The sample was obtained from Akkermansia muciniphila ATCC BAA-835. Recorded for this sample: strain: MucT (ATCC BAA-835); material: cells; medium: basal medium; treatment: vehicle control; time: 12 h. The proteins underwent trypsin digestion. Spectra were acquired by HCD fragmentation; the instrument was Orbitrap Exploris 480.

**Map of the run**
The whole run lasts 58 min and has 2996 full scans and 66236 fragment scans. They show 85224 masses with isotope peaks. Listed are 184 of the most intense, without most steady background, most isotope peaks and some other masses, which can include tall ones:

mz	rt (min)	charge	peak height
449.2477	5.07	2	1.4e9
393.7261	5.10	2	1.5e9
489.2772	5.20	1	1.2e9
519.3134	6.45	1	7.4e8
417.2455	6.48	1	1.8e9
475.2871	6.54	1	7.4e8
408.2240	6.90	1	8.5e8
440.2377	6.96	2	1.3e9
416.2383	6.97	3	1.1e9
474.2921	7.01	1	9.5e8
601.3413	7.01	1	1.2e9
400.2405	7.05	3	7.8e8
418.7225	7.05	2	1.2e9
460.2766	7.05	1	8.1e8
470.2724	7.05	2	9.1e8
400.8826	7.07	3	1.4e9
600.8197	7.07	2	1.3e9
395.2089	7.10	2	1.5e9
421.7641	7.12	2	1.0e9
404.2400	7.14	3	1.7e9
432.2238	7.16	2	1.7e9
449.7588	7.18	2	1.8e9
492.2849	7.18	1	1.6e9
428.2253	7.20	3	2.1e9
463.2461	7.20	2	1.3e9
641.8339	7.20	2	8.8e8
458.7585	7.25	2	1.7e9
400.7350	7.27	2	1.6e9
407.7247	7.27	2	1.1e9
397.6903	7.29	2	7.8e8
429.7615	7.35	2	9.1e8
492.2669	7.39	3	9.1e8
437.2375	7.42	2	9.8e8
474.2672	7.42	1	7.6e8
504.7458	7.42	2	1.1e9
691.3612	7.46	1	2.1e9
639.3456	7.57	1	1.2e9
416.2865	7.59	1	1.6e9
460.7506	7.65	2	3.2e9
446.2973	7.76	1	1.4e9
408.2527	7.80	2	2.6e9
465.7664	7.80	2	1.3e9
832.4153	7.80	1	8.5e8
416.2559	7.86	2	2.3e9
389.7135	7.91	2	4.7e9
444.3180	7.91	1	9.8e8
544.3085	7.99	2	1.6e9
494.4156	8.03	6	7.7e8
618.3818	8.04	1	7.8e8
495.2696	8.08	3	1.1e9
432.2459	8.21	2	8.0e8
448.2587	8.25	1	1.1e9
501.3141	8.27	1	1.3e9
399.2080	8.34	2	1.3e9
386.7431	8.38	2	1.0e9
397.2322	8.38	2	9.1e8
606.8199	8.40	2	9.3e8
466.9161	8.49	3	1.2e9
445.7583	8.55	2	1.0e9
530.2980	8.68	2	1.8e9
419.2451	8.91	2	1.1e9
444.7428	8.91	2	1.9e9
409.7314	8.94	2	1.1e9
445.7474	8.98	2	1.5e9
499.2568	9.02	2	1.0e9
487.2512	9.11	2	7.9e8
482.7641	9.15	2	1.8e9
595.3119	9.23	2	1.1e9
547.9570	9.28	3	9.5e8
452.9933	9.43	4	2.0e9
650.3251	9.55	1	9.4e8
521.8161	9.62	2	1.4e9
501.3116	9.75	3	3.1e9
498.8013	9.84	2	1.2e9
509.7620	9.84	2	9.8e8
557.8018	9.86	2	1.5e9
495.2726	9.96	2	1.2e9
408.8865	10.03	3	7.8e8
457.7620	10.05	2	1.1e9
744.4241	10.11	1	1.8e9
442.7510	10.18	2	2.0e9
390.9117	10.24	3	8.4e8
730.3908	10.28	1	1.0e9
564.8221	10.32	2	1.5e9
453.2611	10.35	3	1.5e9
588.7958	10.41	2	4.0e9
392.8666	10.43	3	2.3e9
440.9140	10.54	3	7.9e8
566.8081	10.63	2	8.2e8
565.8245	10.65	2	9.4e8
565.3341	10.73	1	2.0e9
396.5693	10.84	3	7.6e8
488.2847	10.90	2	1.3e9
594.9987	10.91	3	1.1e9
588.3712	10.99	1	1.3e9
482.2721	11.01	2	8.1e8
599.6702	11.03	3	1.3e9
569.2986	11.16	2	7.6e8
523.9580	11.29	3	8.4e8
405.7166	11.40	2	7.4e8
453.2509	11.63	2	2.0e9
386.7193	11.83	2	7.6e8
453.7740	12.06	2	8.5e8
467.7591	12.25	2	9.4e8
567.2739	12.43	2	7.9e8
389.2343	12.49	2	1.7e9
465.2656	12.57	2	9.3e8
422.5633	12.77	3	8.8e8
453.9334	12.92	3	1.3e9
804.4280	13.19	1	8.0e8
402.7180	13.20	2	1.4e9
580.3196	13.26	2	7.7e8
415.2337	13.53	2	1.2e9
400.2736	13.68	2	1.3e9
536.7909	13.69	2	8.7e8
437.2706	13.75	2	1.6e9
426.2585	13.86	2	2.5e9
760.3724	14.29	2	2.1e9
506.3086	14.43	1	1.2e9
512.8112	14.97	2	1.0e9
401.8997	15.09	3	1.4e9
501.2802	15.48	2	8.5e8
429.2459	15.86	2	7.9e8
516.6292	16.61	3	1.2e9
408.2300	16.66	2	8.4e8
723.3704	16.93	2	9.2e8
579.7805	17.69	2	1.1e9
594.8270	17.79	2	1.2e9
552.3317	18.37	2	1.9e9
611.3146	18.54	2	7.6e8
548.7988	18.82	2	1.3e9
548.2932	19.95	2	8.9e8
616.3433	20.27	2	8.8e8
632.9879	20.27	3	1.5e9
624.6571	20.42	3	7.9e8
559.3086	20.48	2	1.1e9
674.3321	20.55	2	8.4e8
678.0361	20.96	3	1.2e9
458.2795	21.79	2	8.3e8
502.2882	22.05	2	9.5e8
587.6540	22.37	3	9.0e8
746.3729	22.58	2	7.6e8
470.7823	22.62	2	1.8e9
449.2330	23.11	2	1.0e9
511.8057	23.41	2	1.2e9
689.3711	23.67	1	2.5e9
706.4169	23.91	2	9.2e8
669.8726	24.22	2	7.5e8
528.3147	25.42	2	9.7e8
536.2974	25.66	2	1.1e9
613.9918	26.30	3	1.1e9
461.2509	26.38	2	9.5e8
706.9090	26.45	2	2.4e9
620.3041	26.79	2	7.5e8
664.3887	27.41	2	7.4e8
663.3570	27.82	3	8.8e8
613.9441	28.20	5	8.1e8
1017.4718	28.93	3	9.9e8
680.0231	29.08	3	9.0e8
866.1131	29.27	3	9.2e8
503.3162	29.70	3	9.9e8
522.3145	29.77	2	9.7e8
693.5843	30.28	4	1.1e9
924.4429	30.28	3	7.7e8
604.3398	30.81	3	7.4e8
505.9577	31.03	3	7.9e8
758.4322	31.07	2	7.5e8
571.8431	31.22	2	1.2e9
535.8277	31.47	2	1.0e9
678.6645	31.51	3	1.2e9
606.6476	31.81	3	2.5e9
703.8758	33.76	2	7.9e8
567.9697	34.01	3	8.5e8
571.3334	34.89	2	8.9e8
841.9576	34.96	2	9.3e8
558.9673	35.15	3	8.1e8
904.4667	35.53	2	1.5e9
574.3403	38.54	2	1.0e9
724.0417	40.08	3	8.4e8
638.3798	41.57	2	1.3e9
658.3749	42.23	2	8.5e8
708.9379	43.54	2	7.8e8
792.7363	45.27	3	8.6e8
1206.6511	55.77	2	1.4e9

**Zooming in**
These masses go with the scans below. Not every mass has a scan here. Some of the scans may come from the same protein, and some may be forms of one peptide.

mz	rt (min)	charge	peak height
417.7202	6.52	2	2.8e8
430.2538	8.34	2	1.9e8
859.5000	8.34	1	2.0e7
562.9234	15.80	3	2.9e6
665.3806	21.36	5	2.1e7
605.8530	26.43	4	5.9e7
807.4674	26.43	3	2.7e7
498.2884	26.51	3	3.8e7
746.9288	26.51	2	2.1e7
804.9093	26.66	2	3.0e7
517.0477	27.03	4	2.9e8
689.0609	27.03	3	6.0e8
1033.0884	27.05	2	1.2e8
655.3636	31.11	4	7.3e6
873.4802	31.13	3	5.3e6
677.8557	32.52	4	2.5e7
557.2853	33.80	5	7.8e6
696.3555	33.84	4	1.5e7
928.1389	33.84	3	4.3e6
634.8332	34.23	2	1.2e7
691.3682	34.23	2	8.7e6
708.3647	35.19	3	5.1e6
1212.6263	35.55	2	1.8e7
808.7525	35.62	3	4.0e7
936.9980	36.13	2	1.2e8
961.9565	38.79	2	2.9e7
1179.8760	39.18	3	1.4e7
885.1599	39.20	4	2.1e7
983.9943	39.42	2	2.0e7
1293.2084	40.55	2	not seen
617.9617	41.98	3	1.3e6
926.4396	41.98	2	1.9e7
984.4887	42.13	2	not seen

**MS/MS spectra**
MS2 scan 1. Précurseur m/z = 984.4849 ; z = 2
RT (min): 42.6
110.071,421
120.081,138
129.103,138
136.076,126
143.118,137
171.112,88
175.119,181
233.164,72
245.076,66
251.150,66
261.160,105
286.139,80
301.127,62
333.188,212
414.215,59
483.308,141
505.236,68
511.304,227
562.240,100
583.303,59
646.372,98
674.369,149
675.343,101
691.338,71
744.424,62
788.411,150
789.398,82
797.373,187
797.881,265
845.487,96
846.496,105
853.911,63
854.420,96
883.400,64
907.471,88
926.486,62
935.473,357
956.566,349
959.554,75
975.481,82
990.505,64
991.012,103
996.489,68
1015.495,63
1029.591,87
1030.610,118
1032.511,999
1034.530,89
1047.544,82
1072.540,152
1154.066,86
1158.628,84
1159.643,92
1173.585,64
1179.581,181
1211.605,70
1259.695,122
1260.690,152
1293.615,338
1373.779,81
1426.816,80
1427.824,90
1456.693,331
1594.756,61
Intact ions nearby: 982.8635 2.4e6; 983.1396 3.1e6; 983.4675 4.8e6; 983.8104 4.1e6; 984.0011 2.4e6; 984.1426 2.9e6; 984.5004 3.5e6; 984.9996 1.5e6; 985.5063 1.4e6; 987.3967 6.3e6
Putative peptide: FILHYNFPPFSVGDTGR with an M+1 precursor, 90%
Identified fragments: 110.071 immonium H | 935.473 b7 | 1293.615 y12 | 1456.693 y13 | 797.881 y14++ isotope | 511.304 b4 | 333.188 y3 | 797.373 y14++ | 1179.581 y11 | 175.119 y1 | 788.411 b6 | 674.369 b5 | 483.308 a4 | 120.081 immonium F | 136.076 immonium Y | 261.160 b2 | 562.240 HYNF internal | 646.372 a5 | 854.420 y15++ isotope | 975.481 parent-NH3++ | 233.164 a2 | 691.338 y7 | 505.236 y5 | 251.150 LH internal | 853.911 y15++ | 1015.495 b8-NH3 | 301.127 HY internal | 414.215 LHY internal

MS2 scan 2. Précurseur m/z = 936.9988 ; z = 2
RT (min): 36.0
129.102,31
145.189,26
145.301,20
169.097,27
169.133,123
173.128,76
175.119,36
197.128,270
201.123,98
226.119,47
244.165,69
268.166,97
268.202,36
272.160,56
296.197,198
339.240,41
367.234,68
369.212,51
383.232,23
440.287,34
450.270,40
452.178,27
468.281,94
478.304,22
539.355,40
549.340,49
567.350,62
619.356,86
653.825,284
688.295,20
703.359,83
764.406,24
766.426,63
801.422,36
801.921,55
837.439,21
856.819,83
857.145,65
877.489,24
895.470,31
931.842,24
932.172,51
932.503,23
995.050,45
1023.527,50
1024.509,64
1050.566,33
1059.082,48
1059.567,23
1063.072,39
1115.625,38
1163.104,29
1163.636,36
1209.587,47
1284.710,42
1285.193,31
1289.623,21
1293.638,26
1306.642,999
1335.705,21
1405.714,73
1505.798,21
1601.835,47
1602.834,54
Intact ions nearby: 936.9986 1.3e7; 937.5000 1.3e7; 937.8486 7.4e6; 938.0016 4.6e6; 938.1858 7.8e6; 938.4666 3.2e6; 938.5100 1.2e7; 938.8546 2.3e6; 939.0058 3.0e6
Putative peptide: SIAPVVPGEQEFPYAIR, 99%
Identified fragments: 1306.642 y11 | 653.825 y11++ | 197.128 PV internal | 296.197 PVV internal | 169.133 PV-CO internal | 201.123 b2 | 268.166 APV internal | 468.281 b5 | 619.356 y5 | 703.359 y12++ | 173.128 a2 | 1405.714 y12 | 244.165 a3 | 367.234 APVV internal | 766.426 y6 | 567.350 b6 | 272.160 b3 | 801.921 y14++ isotope | 1602.834 y14 isotope | 369.212 b4 | 1023.527 y8 | 549.340 b6-H2O | 1209.587 y10 | 1601.835 y14 | 539.355 a6 | 450.270 b5-H2O | 801.422 y14++ | 175.119 y1 | 440.287 a5 | 895.470 y7 | 169.097 AP internal | 1289.623 y11-NH3 | 688.295 PGEQEF internal

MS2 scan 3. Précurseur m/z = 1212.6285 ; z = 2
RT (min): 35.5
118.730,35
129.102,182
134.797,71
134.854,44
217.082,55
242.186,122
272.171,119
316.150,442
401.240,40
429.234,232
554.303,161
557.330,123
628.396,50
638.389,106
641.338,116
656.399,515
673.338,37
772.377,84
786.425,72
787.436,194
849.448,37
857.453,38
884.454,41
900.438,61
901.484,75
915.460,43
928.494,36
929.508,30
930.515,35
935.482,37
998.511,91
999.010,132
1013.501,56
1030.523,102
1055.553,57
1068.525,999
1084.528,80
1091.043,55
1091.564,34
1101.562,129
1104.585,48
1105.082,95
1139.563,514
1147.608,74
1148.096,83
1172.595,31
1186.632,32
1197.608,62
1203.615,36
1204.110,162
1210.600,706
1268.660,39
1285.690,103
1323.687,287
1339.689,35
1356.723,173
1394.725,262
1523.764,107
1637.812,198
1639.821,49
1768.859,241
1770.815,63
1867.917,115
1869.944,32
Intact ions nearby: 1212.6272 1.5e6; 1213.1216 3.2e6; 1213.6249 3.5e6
Putative peptide: TDVLKVMNEAIAAPAQMSPNAPR, 99%
Identified fragments: 1068.525 y10 | 1210.600 y12 | 656.399 b6 | 1139.563 y11 | 316.150 b3 | 1323.687 y13 | 1394.725 y14 | 1768.859 y17 | 429.234 b4 | 1637.812 y16 | 787.436 b7 | 1356.723 b13 | 1204.110 parent-NH3++ | 554.303 y5 | 999.010 y19++ isotope | 1101.562 b10 | 557.330 b5 | 242.186 LK internal | 272.171 y2 | 641.338 y6 | 1867.917 y18 | 1523.764 y15 | 638.389 b6-H2O | 1285.690 b12 | 1030.523 b9 | 1105.082 y21++ isotope | 998.511 y19++ | 772.377 y7 | 1084.528 b10-NH3 | 901.484 b8 | 900.438 y8 | 1013.501 b9-NH3 | 217.082 b2 | 1104.585 y21++ | 884.454 b8-NH3 | 401.240 a4 | 1268.660 b12-NH3 | 1203.615 parent-H2O++ | 1339.689 b13-NH3

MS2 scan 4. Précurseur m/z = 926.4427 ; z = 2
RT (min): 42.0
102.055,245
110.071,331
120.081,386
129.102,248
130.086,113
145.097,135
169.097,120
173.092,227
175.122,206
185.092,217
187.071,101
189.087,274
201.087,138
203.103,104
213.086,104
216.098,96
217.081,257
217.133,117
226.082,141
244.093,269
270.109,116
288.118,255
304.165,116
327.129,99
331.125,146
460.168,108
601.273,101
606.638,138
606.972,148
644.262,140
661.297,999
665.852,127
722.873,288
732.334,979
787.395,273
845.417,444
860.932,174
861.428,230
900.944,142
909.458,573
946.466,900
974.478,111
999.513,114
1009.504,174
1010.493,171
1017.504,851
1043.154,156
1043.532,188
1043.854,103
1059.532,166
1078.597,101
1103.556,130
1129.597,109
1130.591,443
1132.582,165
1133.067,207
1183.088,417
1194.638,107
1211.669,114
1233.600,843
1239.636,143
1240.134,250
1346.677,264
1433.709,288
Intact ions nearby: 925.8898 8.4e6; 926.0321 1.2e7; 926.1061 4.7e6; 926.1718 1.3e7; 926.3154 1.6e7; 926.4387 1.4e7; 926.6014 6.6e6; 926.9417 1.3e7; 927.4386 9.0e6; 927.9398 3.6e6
Putative peptide: GETMSLCLATLAPMEER, 90%
Identified fragments: 661.297 y5 | 732.334 y6 | 946.466 y8 | 1017.504 y9 | 1233.600 y11 | 845.417 y7 | 1130.591 y10 | 1433.709 y13 | 1346.677 y12 | 288.118 b3 | 102.055 immonium E | 173.092 AT internal | 175.122 y1 | 644.262 y5-NH3 | 145.097 AT-CO internal | 169.097 AP internal | 270.109 b3-H2O | 304.165 y2 | 187.071 b2 | 601.273 b6-H2O

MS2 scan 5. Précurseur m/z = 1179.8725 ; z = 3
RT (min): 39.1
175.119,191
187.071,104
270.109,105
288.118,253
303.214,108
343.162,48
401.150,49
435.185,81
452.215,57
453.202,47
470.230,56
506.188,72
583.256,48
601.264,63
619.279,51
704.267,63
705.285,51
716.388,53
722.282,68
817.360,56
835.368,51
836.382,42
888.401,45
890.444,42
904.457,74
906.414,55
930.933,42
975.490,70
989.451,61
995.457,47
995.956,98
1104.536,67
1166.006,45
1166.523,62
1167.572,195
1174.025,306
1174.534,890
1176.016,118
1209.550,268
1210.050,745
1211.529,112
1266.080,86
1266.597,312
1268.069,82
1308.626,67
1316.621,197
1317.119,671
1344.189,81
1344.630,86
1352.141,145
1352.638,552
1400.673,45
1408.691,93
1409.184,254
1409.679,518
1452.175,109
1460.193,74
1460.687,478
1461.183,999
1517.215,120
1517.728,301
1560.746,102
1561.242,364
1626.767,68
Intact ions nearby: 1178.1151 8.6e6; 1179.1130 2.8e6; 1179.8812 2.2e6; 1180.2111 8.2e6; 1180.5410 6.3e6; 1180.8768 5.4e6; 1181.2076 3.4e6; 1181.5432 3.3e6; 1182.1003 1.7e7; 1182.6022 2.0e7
Relative to scan 4, this peptide measures about 1685.72 Da heavier. Shared peaks include that scan's b2, b3 and y1.
Putative peptide: GETMSLCLATLAPMEERQYMDNYTGSVNEKR, 99%
Identified fragments: 1210.050 y20++ isotope | 1409.679 y24++ 2nd isotope | 1174.025 y19++ | 1209.550 y20++ | 1409.184 y24++ isotope | 288.118 b3 | 1316.621 y22++ | 1167.572 y10 | 175.119 y1 | 1352.141 y23++ | 303.214 y2 | 270.109 b3-H2O | 187.071 b2 | 995.956 y16++ isotope | 1408.691 y24++ | 1266.080 y21++ | 1460.193 y25++ | 506.188 b5 | 722.282 b7 | 601.264 b6-H2O | 704.267 b7-H2O | 989.451 b10-H2O | 817.360 b8-H2O | 906.414 b9 | 619.279 b6 | 835.368 b8 | 401.150 b4-H2O | 343.162 VNE internal | 995.457 y16++ | 888.401 b9-H2O | 930.933 y15++

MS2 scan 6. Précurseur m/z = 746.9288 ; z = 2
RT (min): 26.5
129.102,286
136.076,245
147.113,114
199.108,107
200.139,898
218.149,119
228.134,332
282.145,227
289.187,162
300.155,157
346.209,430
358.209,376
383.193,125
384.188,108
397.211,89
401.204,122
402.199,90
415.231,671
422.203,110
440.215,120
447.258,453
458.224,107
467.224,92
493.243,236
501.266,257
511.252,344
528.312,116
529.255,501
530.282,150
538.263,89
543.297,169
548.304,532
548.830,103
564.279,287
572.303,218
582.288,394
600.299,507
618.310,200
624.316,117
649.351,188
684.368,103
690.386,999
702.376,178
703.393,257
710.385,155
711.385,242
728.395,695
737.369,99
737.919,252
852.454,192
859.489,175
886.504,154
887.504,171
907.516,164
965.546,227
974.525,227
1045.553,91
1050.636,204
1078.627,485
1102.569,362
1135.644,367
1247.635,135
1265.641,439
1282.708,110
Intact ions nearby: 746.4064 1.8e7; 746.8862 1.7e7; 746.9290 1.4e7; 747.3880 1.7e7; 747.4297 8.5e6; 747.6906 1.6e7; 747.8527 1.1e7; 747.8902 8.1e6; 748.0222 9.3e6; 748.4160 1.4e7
Putative peptide: IPADRIGELIGPGGK, 99%
Identified fragments: 690.386 y14++ | 415.231 y5 | 1078.627 b10 | 358.209 y4 | 1135.644 b11 | 129.102 y1-H2O | 737.919 parent-H2O++ | 282.145 IGE-H2O internal | 965.546 b9 | 1050.636 a10 | 852.454 b8 | 300.155 IGE internal | 528.312 y6 | 147.113 y1 | 1282.708 y13 | 548.830 y11++ | 397.211 b4

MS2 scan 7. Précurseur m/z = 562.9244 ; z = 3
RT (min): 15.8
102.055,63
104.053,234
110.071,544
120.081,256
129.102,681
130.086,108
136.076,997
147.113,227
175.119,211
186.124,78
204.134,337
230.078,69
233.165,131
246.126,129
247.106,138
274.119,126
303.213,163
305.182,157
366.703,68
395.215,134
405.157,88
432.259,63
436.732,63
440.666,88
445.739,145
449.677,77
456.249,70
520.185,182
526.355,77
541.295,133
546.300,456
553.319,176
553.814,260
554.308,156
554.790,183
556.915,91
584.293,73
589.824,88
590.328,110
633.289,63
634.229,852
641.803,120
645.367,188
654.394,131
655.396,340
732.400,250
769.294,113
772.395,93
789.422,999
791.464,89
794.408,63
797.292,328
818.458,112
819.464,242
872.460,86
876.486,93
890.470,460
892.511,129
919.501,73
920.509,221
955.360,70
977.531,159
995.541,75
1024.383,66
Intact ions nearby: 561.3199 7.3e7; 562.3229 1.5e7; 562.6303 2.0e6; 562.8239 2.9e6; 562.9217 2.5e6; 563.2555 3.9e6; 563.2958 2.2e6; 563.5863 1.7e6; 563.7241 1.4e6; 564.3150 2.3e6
Putative peptide: QYMD[-18.0106]NYTGSVNEKR, 40%
Identified fragments: 789.422 y7 | 136.076 immonium Y | 634.229 b5 | 890.470 y8 | 546.300 y4 | 797.292 b6 | 732.400 y6 | 104.053 immonium M | 175.119 y1 | 645.367 y5 | 520.185 b4 | 303.213 y2 | 445.739 y8++ | 395.215 y7++ | 274.119 b2-H2O | 769.294 a6 | 772.395 y7-NH3 | 556.915 parent-H2O+++ | 405.157 b3-H2O | 872.460 y8-H2O | 584.293 y10++ | 955.360 b8 | 366.703 y6++ | 1024.383 b9-H2O | 102.055 immonium E | 436.732 y8-H2O++ | 432.259 y3

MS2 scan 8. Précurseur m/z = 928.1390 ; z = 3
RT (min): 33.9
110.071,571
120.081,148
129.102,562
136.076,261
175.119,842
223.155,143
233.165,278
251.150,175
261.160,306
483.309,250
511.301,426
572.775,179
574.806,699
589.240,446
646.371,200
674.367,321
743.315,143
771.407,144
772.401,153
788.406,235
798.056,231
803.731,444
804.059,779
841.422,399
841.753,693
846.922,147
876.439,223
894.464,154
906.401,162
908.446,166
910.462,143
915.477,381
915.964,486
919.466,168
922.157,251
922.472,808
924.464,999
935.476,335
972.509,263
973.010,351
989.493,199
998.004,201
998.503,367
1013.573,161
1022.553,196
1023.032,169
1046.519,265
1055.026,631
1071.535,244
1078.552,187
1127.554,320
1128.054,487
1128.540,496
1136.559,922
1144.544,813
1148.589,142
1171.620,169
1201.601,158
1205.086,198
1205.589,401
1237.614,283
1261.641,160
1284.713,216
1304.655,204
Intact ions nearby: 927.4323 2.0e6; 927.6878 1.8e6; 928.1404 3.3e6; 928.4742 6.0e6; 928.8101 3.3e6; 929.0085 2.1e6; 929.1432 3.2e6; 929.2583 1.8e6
Putative peptide: FILHYNFPPFSVGDTGRFGGQNRR, 90%
Identified fragments: 924.464 y17++ | 1136.559 y20++ | 175.119 y1 | 922.472 parent-NH3+++ | 804.059 y21+++ isotope | 574.806 y10++ | 841.753 y22+++ isotope | 1055.026 y19++ | 110.071 immonium H | 1128.054 y20-NH3++ | 915.964 y17-NH3++ | 803.731 y21+++ | 511.301 b4 | 1205.589 y21++ isotope | 841.422 y22+++ | 915.477 y17-H2O++ | 998.503 y18++ isotope | 935.476 b7 | 674.367 b5 | 1127.554 y20-H2O++ | 261.160 b2 | 233.165 a2 | 1046.519 y19-NH3++ | 136.076 immonium Y | 483.309 a4 | 788.406 b6 | 1304.655 b23++ | 998.004 y18++ | 646.371 a5 | 989.493 y18-NH3++ | 1205.086 y21++ | 251.150 LH internal | 1261.641 y22++ | 120.081 immonium F | 223.155 LH-CO internal | 1148.589 y10

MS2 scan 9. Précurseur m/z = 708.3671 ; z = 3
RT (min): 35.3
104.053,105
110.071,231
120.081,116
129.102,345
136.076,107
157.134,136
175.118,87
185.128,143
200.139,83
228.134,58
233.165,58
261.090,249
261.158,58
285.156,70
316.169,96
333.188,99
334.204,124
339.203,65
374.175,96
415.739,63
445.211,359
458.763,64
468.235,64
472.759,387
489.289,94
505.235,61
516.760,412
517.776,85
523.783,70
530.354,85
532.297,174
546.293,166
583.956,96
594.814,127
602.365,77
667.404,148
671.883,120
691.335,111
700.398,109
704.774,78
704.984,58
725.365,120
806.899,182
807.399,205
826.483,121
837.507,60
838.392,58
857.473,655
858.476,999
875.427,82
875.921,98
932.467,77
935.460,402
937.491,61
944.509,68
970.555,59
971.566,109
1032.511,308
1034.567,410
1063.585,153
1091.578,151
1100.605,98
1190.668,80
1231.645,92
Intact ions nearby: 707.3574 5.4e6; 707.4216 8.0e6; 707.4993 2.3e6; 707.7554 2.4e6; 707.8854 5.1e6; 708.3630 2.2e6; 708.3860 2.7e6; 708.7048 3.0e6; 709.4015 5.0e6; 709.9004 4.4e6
Putative peptide: RFILHYNFPPFSVGDTGR, 99%
Identified fragments: 516.760 y10++ | 935.460 y9 | 472.759 b7++ | 1032.511 y10 | 110.071 immonium H | 546.293 b8++ | 1063.585 a8 | 1091.578 b8 | 667.404 b5 | 594.814 b9++ | 334.204 b5++ | 120.081 immonium F | 691.335 y7 | 136.076 immonium Y | 333.188 y3 | 175.118 y1 | 944.509 b7 | 468.235 y9++ | 415.739 b6++ | 505.235 y5
Likely interfering peptide: AIMEIPGVDQLTK (2+, m/z 707.89): 185.128 b2 | 316.169 b3 | 445.211 b4 | 857.473 y8 | 970.555 y9

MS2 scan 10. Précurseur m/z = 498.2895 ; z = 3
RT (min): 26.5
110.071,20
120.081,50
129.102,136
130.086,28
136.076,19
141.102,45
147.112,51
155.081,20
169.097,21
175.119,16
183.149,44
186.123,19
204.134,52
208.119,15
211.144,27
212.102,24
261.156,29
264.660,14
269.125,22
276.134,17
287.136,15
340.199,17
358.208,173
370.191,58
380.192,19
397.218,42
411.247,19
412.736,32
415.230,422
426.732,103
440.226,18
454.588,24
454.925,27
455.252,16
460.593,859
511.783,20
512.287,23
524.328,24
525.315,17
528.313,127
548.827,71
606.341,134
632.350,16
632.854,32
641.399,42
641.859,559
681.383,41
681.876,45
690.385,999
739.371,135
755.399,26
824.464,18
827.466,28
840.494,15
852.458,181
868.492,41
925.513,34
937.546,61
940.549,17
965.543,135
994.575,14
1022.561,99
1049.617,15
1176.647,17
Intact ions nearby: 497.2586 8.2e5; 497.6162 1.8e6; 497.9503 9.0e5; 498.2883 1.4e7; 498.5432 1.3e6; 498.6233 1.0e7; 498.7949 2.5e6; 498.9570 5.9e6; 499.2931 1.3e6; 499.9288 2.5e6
The same neutral mass as scan 6, in a different charge state and at about the same time. Shared peaks include scan 6's b8, b9, y1, y4, y5, y6, y11++ and y14++.
Putative peptide: IPADRIGELIGPGGK, 99%
Identified fragments: 690.385 y14++ | 460.593 y14+++ | 641.859 y13++ | 415.230 y5 | 852.458 b8 | 358.208 y4 | 129.102 y1-H2O | 965.543 b9 | 606.341 y12++ | 528.313 y6 | 426.732 b8++ | 548.827 y11++ | 937.546 a9 | 204.134 y2 | 147.112 y1 | 681.876 y14-NH3++ | 141.102 PA-CO internal | 183.149 a2 | 641.399 y7 | 681.383 y14-H2O++ | 632.854 y13-H2O++ | 261.156 y3 | 130.086 y1-NH3 | 827.466 y9 | 211.144 b2 | 212.102 GPG internal | 269.125 GPGG internal | 169.097 PA internal | 155.081 GP internal | 186.123 y2-H2O | 824.464 a8 | 440.226 PADR internal | 940.549 y10 | 340.199 y4-H2O | 208.119 y5++ | 264.660 y6++

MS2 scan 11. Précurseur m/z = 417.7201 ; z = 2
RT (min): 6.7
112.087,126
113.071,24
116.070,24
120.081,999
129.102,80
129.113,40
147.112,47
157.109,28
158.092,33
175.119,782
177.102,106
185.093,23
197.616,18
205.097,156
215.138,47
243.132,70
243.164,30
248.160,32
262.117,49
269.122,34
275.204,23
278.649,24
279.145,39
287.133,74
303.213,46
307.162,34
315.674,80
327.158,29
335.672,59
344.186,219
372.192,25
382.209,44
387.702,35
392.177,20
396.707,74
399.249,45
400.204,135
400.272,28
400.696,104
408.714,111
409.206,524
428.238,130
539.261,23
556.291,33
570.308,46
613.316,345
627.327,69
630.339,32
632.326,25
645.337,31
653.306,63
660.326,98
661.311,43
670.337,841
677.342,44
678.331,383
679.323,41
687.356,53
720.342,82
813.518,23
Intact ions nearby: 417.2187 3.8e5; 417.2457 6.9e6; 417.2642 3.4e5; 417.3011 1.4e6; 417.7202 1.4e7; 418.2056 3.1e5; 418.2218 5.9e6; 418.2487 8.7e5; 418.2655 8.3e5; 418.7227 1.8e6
Putative peptide: FGGQNRR, 80%
Identified fragments: 120.081 immonium F | 670.337 y6-NH3 | 175.119 y1 | 409.206 parent-NH3++ | 613.316 y5-NH3 | 344.186 y6++ | 205.097 b2 | 428.238 y3-NH3 | 112.087 immonium R-NH3 | 408.714 parent-H2O++ | 177.102 a2 | 660.326 b6 | 315.674 y5++ | 335.672 y6-NH3++ | 687.356 y6 | 262.117 b3 | 129.113 immonium R | 307.162 y5-NH3++ | 158.092 y1-NH3 | 556.291 y4-NH3 | 630.339 y5 | 157.109 y1-H2O | 632.326 a6 | 278.649 y4-NH3++

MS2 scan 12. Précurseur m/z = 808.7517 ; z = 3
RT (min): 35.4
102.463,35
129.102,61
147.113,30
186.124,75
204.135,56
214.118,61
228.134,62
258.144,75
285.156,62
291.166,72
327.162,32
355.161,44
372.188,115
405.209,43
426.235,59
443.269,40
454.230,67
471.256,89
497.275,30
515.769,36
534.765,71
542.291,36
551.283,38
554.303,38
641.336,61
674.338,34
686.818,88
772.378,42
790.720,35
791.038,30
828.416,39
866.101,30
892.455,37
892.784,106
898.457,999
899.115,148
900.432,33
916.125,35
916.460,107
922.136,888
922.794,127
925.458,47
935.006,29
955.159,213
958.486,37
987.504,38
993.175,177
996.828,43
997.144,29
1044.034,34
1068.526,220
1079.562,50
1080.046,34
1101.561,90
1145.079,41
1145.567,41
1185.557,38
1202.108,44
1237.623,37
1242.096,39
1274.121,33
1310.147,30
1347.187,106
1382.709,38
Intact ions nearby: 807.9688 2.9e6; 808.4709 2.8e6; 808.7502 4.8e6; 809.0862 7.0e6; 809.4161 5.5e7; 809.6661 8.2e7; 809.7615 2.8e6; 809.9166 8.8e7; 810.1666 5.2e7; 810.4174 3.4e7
Same neutral mass as scan 3, in a different charge state and at about the same time. The peaks in common include scan 3's b10, y5, y6, y7, y8 and y10.
Putative peptide: TDVLKVMNEAIAAPAQMSPNAPR, 90%
Identified fragments: 1068.526 y10 | 1101.561 b10 | 534.765 y10++ | 641.336 y6 | 925.458 y18-H2O++ | 772.378 y7 | 551.283 b10++ | 554.303 y5 | 892.455 b17++ | 515.769 b9++ | 900.432 y8
Likely interfering peptide: SGLNVAPIITHRLPYTEFREGFEAMNSGK (4+, m/z 809.42): 147.113 y1 | 204.135 y2 | 258.144 b3 | 291.166 y3 | 372.188 b4 | 405.209 y4 | 471.256 b5 | 542.291 b6

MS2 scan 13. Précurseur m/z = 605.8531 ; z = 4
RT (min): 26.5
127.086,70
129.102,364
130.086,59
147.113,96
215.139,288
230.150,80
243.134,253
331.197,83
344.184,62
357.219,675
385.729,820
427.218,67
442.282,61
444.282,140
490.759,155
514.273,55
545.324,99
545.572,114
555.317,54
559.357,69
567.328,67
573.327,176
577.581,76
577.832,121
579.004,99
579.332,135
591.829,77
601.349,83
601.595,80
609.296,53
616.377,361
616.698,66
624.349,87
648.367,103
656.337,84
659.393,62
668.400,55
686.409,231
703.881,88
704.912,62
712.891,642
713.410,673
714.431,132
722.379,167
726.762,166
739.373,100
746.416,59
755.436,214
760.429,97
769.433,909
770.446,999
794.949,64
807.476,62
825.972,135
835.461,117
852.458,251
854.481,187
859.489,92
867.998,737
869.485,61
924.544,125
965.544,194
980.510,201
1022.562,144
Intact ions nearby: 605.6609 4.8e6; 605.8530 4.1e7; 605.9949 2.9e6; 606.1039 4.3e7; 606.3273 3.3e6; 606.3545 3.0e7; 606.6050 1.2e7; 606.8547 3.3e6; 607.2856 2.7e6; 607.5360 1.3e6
Putative peptide: IETTKIPADRIGELIGPGGKNIK, 99%
Identified fragments: 770.446 y8 | 769.433 b14++ | 385.729 y8++ | 867.998 y17++ | 357.219 y7++ | 712.891 b13++ | 129.102 y1-H2O | 616.377 y6 | 215.139 a2 | 243.134 b2 | 686.409 b6 | 573.327 b5 | 726.762 y21+++ | 444.282 TTKI internal | 825.972 b15++ | 924.544 y18++ | 577.832 y22++++ isotope | 545.572 y21++++ isotope | 648.367 b12++ | 545.324 y21++++ | 579.004 y17+++ | 760.429 b14-H2O++ | 147.113 y1 | 859.489 y17-NH3++ | 703.881 b13-H2O++ | 601.349 parent-H2O++++ | 331.197 TTK internal | 601.595 parent-NH3++++ | 230.150 TK internal | 577.581 y22++++ | 559.357 y5 | 567.328 PGGKNI internal | 427.218 b4-H2O | 616.698 y18+++ | 344.184 b3 | 659.393 y19+++ | 130.086 y1-NH3 | 668.400 b6-H2O | 555.317 b5-H2O
Likely interfering peptide: RHPSMLIPNLCHGLAR (3+, m/z 605.66): 609.296 b5 | 722.379 b6 | 835.461 b7 | 980.510 y9

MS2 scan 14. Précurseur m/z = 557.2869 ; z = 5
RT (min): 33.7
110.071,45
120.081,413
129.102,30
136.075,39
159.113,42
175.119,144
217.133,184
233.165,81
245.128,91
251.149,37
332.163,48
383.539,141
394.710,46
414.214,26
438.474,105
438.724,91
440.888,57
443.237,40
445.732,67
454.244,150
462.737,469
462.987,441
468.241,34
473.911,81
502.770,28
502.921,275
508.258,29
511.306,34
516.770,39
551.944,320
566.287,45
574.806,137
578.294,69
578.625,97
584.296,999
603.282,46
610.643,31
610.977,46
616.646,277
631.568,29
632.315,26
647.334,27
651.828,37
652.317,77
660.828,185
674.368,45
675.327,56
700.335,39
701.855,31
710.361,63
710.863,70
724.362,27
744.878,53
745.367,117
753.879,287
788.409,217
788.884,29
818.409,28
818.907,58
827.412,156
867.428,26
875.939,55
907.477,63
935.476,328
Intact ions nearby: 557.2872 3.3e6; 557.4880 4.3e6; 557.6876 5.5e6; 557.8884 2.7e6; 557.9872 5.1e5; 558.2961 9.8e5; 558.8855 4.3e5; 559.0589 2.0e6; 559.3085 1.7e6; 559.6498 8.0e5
Same neutral mass as scan 8, at another charge and at about the same time. Recurring here: scan 8's b4, b5, b6, b7, y1 and y10++.
Putative peptide: FILHYNFPPFSVGDTGRFGGQNRR, 99%
Identified fragments: 584.296 y16+++ | 120.081 immonium F | 935.476 b7 | 551.944 y15+++ | 753.879 y14++ | 616.646 y17+++ | 502.921 y14+++ | 788.409 b6 | 660.828 y12++ | 217.133 FP-CO internal | 827.412 y15++ | 175.119 y1 | 383.539 y10+++ | 574.806 y10++ | 745.367 y14-NH3++ | 245.128 FP internal | 473.911 y13+++ | 233.165 a2 | 652.317 y12-NH3++ | 710.863 y13++ isotope | 710.361 y13++ | 907.477 a7 | 818.907 y15-NH3++ | 440.888 y12+++ | 875.939 y16++ | 744.878 y14-H2O++ | 332.163 PFS internal | 394.710 b6++ | 674.368 b5 | 566.287 y10-NH3++ | 110.071 immonium H | 136.075 immonium Y | 516.770 b8++ | 651.828 y12-H2O++ | 251.149 LH internal | 468.241 b7++ | 511.306 b4 | 701.855 y13-NH3++ | 508.258 b8-NH3++ | 818.409 y15-H2O++ | 867.428 y16-NH3++ | 632.315 y11++ | 414.214 LHY internal

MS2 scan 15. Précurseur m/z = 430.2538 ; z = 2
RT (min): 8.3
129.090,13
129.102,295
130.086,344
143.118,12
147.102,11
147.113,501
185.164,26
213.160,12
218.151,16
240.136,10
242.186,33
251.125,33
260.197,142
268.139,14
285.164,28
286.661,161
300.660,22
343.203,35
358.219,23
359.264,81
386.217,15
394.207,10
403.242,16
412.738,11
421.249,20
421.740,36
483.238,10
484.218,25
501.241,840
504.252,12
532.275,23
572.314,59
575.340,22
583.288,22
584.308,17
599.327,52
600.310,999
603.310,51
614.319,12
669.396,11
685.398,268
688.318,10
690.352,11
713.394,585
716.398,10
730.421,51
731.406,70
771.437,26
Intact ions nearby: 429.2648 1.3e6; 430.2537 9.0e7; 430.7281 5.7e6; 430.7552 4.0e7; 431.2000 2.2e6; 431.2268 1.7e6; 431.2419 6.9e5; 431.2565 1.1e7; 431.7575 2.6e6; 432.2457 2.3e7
Putative peptide: AGRTDVLK, 99%
Identified fragments: 600.310 b6 | 501.241 b5 | 713.394 b7 | 147.113 y1 | 130.086 y1-NH3 | 129.102 y1-H2O | 685.398 a7 | 260.197 y2 | 359.264 y3 | 572.314 a6 | 421.740 parent-NH3++ | 251.125 b5++ | 242.186 y2-H2O | 285.164 b3 | 771.437 y7-NH3 | 185.164 VL-CO internal | 484.218 b5-NH3 | 358.219 a4 | 575.340 y5 | 300.660 b6++ | 583.288 b6-NH3 | 421.249 parent-H2O++ | 386.217 b4 | 268.139 b3-NH3 | 213.160 VL internal

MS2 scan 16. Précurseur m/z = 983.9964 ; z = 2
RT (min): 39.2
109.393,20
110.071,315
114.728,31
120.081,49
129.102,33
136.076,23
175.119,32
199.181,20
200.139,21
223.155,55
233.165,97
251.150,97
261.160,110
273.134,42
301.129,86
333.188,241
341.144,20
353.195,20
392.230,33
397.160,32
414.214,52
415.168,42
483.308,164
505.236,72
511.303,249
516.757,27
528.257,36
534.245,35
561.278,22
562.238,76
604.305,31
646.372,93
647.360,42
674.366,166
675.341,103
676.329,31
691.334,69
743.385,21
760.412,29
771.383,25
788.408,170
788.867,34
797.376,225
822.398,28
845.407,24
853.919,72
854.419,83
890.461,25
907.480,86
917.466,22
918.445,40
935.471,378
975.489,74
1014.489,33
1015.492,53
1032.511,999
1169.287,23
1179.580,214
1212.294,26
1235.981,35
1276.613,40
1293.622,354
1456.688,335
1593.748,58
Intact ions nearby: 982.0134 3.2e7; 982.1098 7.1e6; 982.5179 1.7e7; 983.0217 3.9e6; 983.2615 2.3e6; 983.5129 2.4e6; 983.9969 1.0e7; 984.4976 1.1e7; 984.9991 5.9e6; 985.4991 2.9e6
Relative to scan 9, this peptide measures about 156.10 Da lighter. The peaks in common include scan 9's y1, y3, y5, y7 and y10++. Shifted by that mass: that scan's b5 to 511.303 (b4 here), b7 to 788.408 (b6 here), b8 to 935.471 (b7 here).
Putative peptide: FILHYNFPPFSVGDTGR, 99%
Identified fragments: 935.471 b7 | 1293.622 y12 | 1456.688 y13 | 110.071 immonium H | 511.303 b4 | 333.188 y3 | 797.376 y14++ | 1179.580 y11 | 788.408 b6 | 674.366 b5 | 483.308 a4 | 261.160 b2 | 251.150 LH internal | 233.165 a2 | 646.372 a5 | 301.129 HY internal | 907.480 a7 | 854.419 y15++ isotope | 562.238 HYNF internal | 975.489 parent-NH3++ | 853.919 y15++ | 505.236 y5 | 691.334 y7 | 1593.748 y14 | 223.155 LH-CO internal | 414.214 LHY internal | 120.081 immonium F | 273.134 HY-CO internal | 918.445 b7-NH3 | 528.257 LHYN internal | 788.867 y14-NH3++ | 175.119 y1 | 604.305 y6 | 760.412 a6 | 516.757 y10++ | 771.383 b6-NH3 | 845.407 y15-NH3++ | 136.076 immonium Y | 917.466 b7-H2O

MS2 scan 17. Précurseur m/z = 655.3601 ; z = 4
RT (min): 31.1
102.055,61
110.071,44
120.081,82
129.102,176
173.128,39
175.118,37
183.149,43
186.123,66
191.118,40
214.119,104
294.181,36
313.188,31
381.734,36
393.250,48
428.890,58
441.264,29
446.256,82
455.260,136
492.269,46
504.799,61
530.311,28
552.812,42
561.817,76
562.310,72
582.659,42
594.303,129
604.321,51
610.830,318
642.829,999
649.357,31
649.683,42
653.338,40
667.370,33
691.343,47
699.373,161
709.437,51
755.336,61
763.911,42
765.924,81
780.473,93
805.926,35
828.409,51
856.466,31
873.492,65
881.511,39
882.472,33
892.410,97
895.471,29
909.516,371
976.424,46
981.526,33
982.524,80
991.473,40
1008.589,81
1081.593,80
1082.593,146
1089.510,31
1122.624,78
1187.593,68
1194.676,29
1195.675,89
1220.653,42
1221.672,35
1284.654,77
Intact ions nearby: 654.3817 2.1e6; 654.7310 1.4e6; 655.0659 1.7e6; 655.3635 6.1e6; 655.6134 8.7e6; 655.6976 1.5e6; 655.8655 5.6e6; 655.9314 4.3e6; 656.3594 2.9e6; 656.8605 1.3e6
Putative peptide: QLRPLTAEVNVLPPVVHGSAM[+15.9949]FAR, 98%
Identified fragments: 642.829 y12++ | 909.516 b8 | 610.830 y12-CH4SO++ | 699.373 y13++ | 455.260 b8++ | 594.303 y11++ | 214.119 VN internal | 892.410 y8 | 780.473 b7 | 120.081 immonium F | 446.256 b8-H2O++ | 1008.589 b9 | 1122.624 b10 | 1284.654 y12 | 561.817 b10++ | 1187.593 y11 | 186.123 VN-CO internal | 504.799 b9++ | 102.055 immonium E | 428.890 y12+++ | 828.409 y8-CH4SO | 709.437 b6 | 393.250 PPVV internal | 110.071 immonium H | 552.812 b10-H2O++ | 1220.653 y12-CH4SO | 191.118 b3-NH3++ | 991.473 y9 | 175.118 y1 | 294.181 PPV internal | 381.734 b7-H2O++ | 805.926 y15++ | 667.370 y13-CH4SO++ | 313.188 VNV internal | 530.311 PPVVH internal

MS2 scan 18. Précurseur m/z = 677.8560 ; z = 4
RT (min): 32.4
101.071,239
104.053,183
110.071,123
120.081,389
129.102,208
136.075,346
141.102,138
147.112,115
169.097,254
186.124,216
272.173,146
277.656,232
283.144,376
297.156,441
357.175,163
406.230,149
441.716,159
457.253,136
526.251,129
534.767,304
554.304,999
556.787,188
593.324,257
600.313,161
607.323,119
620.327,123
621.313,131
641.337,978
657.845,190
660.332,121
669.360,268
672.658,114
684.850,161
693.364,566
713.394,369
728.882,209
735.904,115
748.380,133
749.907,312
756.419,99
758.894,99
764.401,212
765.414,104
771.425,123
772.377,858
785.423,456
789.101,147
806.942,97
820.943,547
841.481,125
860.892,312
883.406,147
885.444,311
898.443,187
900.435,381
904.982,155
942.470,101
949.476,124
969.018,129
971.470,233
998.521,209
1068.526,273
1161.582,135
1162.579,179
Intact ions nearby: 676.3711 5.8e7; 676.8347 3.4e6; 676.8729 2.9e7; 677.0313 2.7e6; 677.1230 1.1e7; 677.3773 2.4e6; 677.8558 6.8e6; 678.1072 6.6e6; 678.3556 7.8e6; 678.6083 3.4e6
Relative to scan 3, this peptide measures about 284.15 Da heavier. The peaks in common include scan 3's y2, y5, y6, y7, y8 and y10. Moved by the same mass: scan 3's b3 to 600.313 (b6 here), b4 to 713.394 (b7 here).
Putative peptide: AGRTDVLKVMNEAIAAPAQMSPNAPR, 99%
Identified fragments: 554.304 y5 | 641.337 y6 | 772.377 y7 | 693.364 b13++ | 820.943 b16++ | 785.423 b15++ | 297.156 PAQ internal | 900.435 y8 | 713.394 b7 | 749.907 b14++ | 534.767 y10++ | 1068.526 y10 | 593.324 b11++ | 169.097 AP internal | 101.071 a2 | 971.470 y9 | 277.656 y5++ | 657.845 b12++ | 104.053 immonium M | 600.313 b6 | 684.850 b13-NH3++ | 441.716 y8-H2O++ | 904.982 b18++ | 883.406 y8-NH3 | 272.173 y2 | 141.102 AP-CO internal | 457.253 y4 | 526.251 y10-NH3++ | 969.018 b19++

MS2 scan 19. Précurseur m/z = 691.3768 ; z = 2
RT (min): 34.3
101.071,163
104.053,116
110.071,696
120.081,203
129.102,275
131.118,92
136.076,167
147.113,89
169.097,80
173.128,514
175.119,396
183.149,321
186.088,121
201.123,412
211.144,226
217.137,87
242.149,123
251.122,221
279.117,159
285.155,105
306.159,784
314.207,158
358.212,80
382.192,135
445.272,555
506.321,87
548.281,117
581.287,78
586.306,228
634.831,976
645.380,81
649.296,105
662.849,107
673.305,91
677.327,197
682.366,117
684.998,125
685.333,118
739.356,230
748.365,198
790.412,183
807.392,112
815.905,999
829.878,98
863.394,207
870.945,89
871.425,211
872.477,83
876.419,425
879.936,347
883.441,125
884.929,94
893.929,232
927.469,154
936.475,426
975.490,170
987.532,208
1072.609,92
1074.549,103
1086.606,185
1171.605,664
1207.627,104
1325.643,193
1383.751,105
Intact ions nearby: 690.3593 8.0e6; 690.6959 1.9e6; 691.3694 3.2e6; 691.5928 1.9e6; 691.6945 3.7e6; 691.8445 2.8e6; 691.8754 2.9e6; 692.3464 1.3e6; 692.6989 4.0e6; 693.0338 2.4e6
Putative peptide: LPPVVHGSAMFAR, 99%
Identified fragments: 634.831 y12++ | 110.071 immonium H | 1171.605 y11 | 876.419 y8 | 175.119 y1 | 183.149 a2 | 739.356 y7 | 586.306 y11++ | 211.144 b2 | 120.081 immonium F | 975.490 y9 | 682.366 parent-H2O++ | 104.053 immonium M | 1207.627 b12 | 1074.549 y10

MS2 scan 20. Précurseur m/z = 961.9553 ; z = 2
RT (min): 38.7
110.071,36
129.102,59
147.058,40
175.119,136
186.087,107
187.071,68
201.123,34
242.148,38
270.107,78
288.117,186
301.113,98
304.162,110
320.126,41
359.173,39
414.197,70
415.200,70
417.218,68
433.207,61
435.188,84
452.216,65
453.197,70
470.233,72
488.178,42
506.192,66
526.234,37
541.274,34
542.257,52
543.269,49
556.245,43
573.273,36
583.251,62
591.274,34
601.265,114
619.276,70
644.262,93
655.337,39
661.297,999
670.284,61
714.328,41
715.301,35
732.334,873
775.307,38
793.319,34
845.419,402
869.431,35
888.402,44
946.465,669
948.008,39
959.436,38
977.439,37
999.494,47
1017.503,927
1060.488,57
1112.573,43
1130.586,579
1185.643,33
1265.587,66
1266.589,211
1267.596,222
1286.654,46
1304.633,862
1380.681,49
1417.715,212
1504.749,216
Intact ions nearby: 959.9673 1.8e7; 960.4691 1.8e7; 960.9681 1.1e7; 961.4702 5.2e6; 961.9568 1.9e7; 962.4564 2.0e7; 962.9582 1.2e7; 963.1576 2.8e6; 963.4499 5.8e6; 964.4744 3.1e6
Against scan 4, the neutral mass is about 71.03 Da heavier. The peaks in common include that scan's y1, y2, y5, y6, y7, y8, y9 and y10. Shifted by that mass: scan 4's y11 to 1304.633, y12 to 1417.715, y13 to 1504.749.
Putative peptide: GETMSLC[+71.0371]LATLAPMEER, 90%
Identified fragments: 661.297 y5 | 1017.503 y9 | 732.334 y6 | 1304.633 y11 | 946.465 y8 | 1130.586 y10 | 845.419 y7 | 1504.749 y13 | 1417.715 y12 | 288.117 b3 | 175.119 y1 | 601.265 b6-H2O | 304.162 y2 | 270.107 b3-H2O | 619.276 b6 | 187.071 b2 | 506.192 b5 | 433.207 y3 | 1060.488 b10-H2O | 999.494 y9-H2O | 888.402 b8-H2O | 1112.573 y10-H2O | 488.178 b5-H2O | 320.126 TMS internal | 714.328 y6-H2O | 359.173 C[+71.0371]LA internal | 775.307 b7-H2O | 959.436 b9-H2O | 977.439 b9 | 715.301 y6-NH3 | 201.123 SL internal | 793.319 b7

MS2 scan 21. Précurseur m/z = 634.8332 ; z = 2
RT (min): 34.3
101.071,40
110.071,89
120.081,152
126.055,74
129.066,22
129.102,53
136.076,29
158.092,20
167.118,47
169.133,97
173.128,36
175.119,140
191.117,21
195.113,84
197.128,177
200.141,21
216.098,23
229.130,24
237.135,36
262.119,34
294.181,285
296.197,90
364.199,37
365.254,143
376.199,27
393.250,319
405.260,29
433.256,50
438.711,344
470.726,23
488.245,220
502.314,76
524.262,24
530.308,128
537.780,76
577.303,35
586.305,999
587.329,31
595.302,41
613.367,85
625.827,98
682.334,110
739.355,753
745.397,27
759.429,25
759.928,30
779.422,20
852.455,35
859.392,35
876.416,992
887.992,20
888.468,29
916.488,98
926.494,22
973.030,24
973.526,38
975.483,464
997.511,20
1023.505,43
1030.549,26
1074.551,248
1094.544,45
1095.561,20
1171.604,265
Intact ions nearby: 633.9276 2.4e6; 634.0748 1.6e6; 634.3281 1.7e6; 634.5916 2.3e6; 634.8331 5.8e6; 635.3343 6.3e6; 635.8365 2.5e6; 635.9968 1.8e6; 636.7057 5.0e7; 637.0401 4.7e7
Relative to scan 19, this peptide measures about 113.09 Da lighter. The two peak together, so the shorter may have broken off the longer in the ion source. Shared peaks include scan 19's y1, y7, y8, y9, y10, y11 and y11++. Shifted by that mass: scan 19's b12 to 1094.544 (b11 here).
Putative peptide: PPVVHGSAMFAR, 99%
Identified fragments: 586.305 y11++ | 876.416 y8 | 739.355 y7 | 975.483 y9 | 438.711 y8++ | 393.250 b4 | 294.181 b3 | 1171.604 y11 | 1074.551 y10 | 488.245 y9++ | 197.128 PV internal | 120.081 immonium F | 365.254 a4 | 175.119 y1 | 530.308 b5 | 682.334 y6 | 625.827 parent-H2O++ | 169.133 PV-CO internal | 296.197 PVV internal | 110.071 immonium H | 195.113 b2 | 537.780 y10++ | 502.314 a5 | 433.256 PVVH internal | 167.118 a2 | 1094.544 b11 | 1023.505 b10 | 595.302 y5 | 364.199 b8-H2O++ | 237.135 VH internal | 859.392 y8-NH3 | 577.303 y11-H2O++ | 587.329 b6 | 376.199 y3-NH3 | 745.397 b8 | 524.262 y4 | 229.130 y2-NH3 | 216.098 GSA internal | 158.092 y1-NH3

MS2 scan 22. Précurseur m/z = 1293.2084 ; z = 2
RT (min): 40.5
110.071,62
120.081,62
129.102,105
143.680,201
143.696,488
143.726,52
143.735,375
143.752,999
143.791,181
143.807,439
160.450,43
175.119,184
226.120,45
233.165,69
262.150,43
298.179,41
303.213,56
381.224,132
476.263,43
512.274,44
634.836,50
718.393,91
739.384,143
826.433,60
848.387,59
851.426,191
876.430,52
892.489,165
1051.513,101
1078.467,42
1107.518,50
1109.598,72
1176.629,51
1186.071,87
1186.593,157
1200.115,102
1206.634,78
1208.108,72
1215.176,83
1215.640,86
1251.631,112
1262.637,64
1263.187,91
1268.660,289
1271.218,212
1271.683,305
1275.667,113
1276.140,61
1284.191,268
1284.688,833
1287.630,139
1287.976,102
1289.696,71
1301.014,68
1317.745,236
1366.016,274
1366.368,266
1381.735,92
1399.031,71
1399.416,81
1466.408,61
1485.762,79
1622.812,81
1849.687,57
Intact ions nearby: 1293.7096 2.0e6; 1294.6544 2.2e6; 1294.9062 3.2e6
Compared with scan 19, this peptide measures about 1203.66 Da heavier. Recurring here: that scan's y1, y8 and y12++.
Putative peptide: [-17.0265]-QLRPLTAEVNVLPPVVHGSAMFAR, 90%
Identified fragments: 1284.688 parent-NH3++ | 1268.660 y12 | 1284.191 parent-H2O++ | 1317.745 b12 | 175.119 y1 | 892.489 b8 | 381.224 b3 | 1251.631 y12-NH3 | 1381.735 y13 | 120.081 immonium F | 110.071 immonium H | 876.430 y8 | 634.836 y12++ | 512.274 PLTAE internal

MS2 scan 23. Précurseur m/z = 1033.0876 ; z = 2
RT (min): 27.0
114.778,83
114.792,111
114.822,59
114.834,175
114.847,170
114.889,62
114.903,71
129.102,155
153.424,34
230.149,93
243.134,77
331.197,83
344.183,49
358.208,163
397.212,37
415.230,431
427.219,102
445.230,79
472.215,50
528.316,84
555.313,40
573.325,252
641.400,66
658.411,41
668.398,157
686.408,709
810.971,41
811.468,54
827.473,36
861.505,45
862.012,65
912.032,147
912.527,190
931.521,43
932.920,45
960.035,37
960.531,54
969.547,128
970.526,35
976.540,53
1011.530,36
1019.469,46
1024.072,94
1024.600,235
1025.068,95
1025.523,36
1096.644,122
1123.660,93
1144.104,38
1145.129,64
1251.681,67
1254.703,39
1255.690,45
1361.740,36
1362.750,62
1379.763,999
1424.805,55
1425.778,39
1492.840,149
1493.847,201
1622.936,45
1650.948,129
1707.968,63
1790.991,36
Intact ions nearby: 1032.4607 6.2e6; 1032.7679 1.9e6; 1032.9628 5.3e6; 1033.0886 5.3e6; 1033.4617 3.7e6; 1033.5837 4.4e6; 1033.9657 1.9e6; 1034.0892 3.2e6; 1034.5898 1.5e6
Compared with scan 13, this peptide measures about 355.22 Da lighter. Shared peaks include scan 13's b2, b3, b5 and b6. Moved by the same mass: scan 13's y8 to 415.230 (y5 here).
Putative peptide: IETTKIPADRIGELIGPGGK, 99%
Identified fragments: 1379.763 y14 | 686.408 b6 | 415.230 y5 | 573.325 b5 | 1493.847 y15 isotope | 912.527 y18++ isotope | 358.208 y4 | 668.398 b6-H2O | 129.102 y1-H2O | 1492.840 y15 | 912.032 y18++ | 1650.948 b15 | 1096.644 y11 | 427.219 b4-H2O | 1024.072 parent-H2O++ | 230.149 TK internal | 528.316 y6 | 331.197 TTK internal | 445.230 b4 | 243.134 b2 | 641.400 y7 | 862.012 y17++ isotope | 1707.968 b16 | 1362.750 y14-NH3 | 811.468 y16++ isotope | 960.531 b19++ isotope | 976.540 y19++ | 344.183 b3 | 861.505 y17++ | 931.521 b18++ | 810.971 y16++ | 658.411 a6 | 555.313 b5-H2O | 960.035 b19++ | 827.473 y9 | 1361.740 y14-H2O

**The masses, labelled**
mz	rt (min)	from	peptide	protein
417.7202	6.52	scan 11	FGGQNRR (uncertain)	pnp, if the peptide is right
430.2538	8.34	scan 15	AGRTDVLK	pnp
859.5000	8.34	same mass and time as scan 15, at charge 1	AGRTDVLK	pnp
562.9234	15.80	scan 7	QYMD[-18.0106]NYTGSVNEKR (only a guess)	pnp, if the peptide is right
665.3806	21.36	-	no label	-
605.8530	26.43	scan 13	IETTKIPADRIGELIGPGGKNIK	pnp
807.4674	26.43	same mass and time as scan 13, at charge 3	IETTKIPADRIGELIGPGGKNIK	pnp
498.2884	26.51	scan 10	IPADRIGELIGPGGK	pnp
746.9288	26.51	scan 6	IPADRIGELIGPGGK	pnp
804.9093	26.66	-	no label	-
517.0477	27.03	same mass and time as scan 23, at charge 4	IETTKIPADRIGELIGPGGK	pnp
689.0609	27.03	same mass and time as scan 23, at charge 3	IETTKIPADRIGELIGPGGK	pnp
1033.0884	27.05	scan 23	IETTKIPADRIGELIGPGGK	pnp
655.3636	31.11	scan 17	QLRPLTAEVNVLPPVVHGSAM[+15.9949]FAR	pnp
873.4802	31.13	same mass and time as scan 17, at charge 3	QLRPLTAEVNVLPPVVHGSAM[+15.9949]FAR	pnp
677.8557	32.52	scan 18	AGRTDVLKVMNEAIAAPAQMSPNAPR	pnp
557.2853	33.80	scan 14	FILHYNFPPFSVGDTGRFGGQNRR	pnp
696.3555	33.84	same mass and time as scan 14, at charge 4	FILHYNFPPFSVGDTGRFGGQNRR	pnp
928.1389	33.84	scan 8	FILHYNFPPFSVGDTGRFGGQNRR	pnp
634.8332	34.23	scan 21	PPVVHGSAMFAR	pnp
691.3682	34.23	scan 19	LPPVVHGSAMFAR	pnp
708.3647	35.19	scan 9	RFILHYNFPPFSVGDTGR	pnp
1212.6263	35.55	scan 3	TDVLKVMNEAIAAPAQMSPNAPR	pnp
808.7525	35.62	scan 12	TDVLKVMNEAIAAPAQMSPNAPR	pnp
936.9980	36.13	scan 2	SIAPVVPGEQEFPYAIR	pnp
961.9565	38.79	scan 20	GETMSLC[+71.0371]LATLAPMEER	pnp
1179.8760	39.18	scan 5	GETMSLCLATLAPMEERQYMDNYTGSVNEKR	pnp
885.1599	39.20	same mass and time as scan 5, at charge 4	GETMSLCLATLAPMEERQYMDNYTGSVNEKR	pnp
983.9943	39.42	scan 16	FILHYNFPPFSVGDTGR	pnp
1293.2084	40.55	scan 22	[-17.0265]-QLRPLTAEVNVLPPVVHGSAMFAR	pnp
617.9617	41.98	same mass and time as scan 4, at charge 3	GETMSLCLATLAPMEER	pnp
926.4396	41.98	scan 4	GETMSLCLATLAPMEER	pnp
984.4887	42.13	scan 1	FILHYNFPPFSVGDTGR with an M+1 precursor	pnp

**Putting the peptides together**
- Scans 1, 2, 3, 4, 5, 6, 8, 9, 10, 12, 13, 14, 15, 16, 17, 18, 19, 20, 21, 22 and 23: 15 peptides of Polyribonucleotide nucleotidyltransferase (pnp, B2UNA9). These scans cover residues 322-400, 411-427 and 535-583 of its 714 residues. Scans 7 and 11 may belong here too.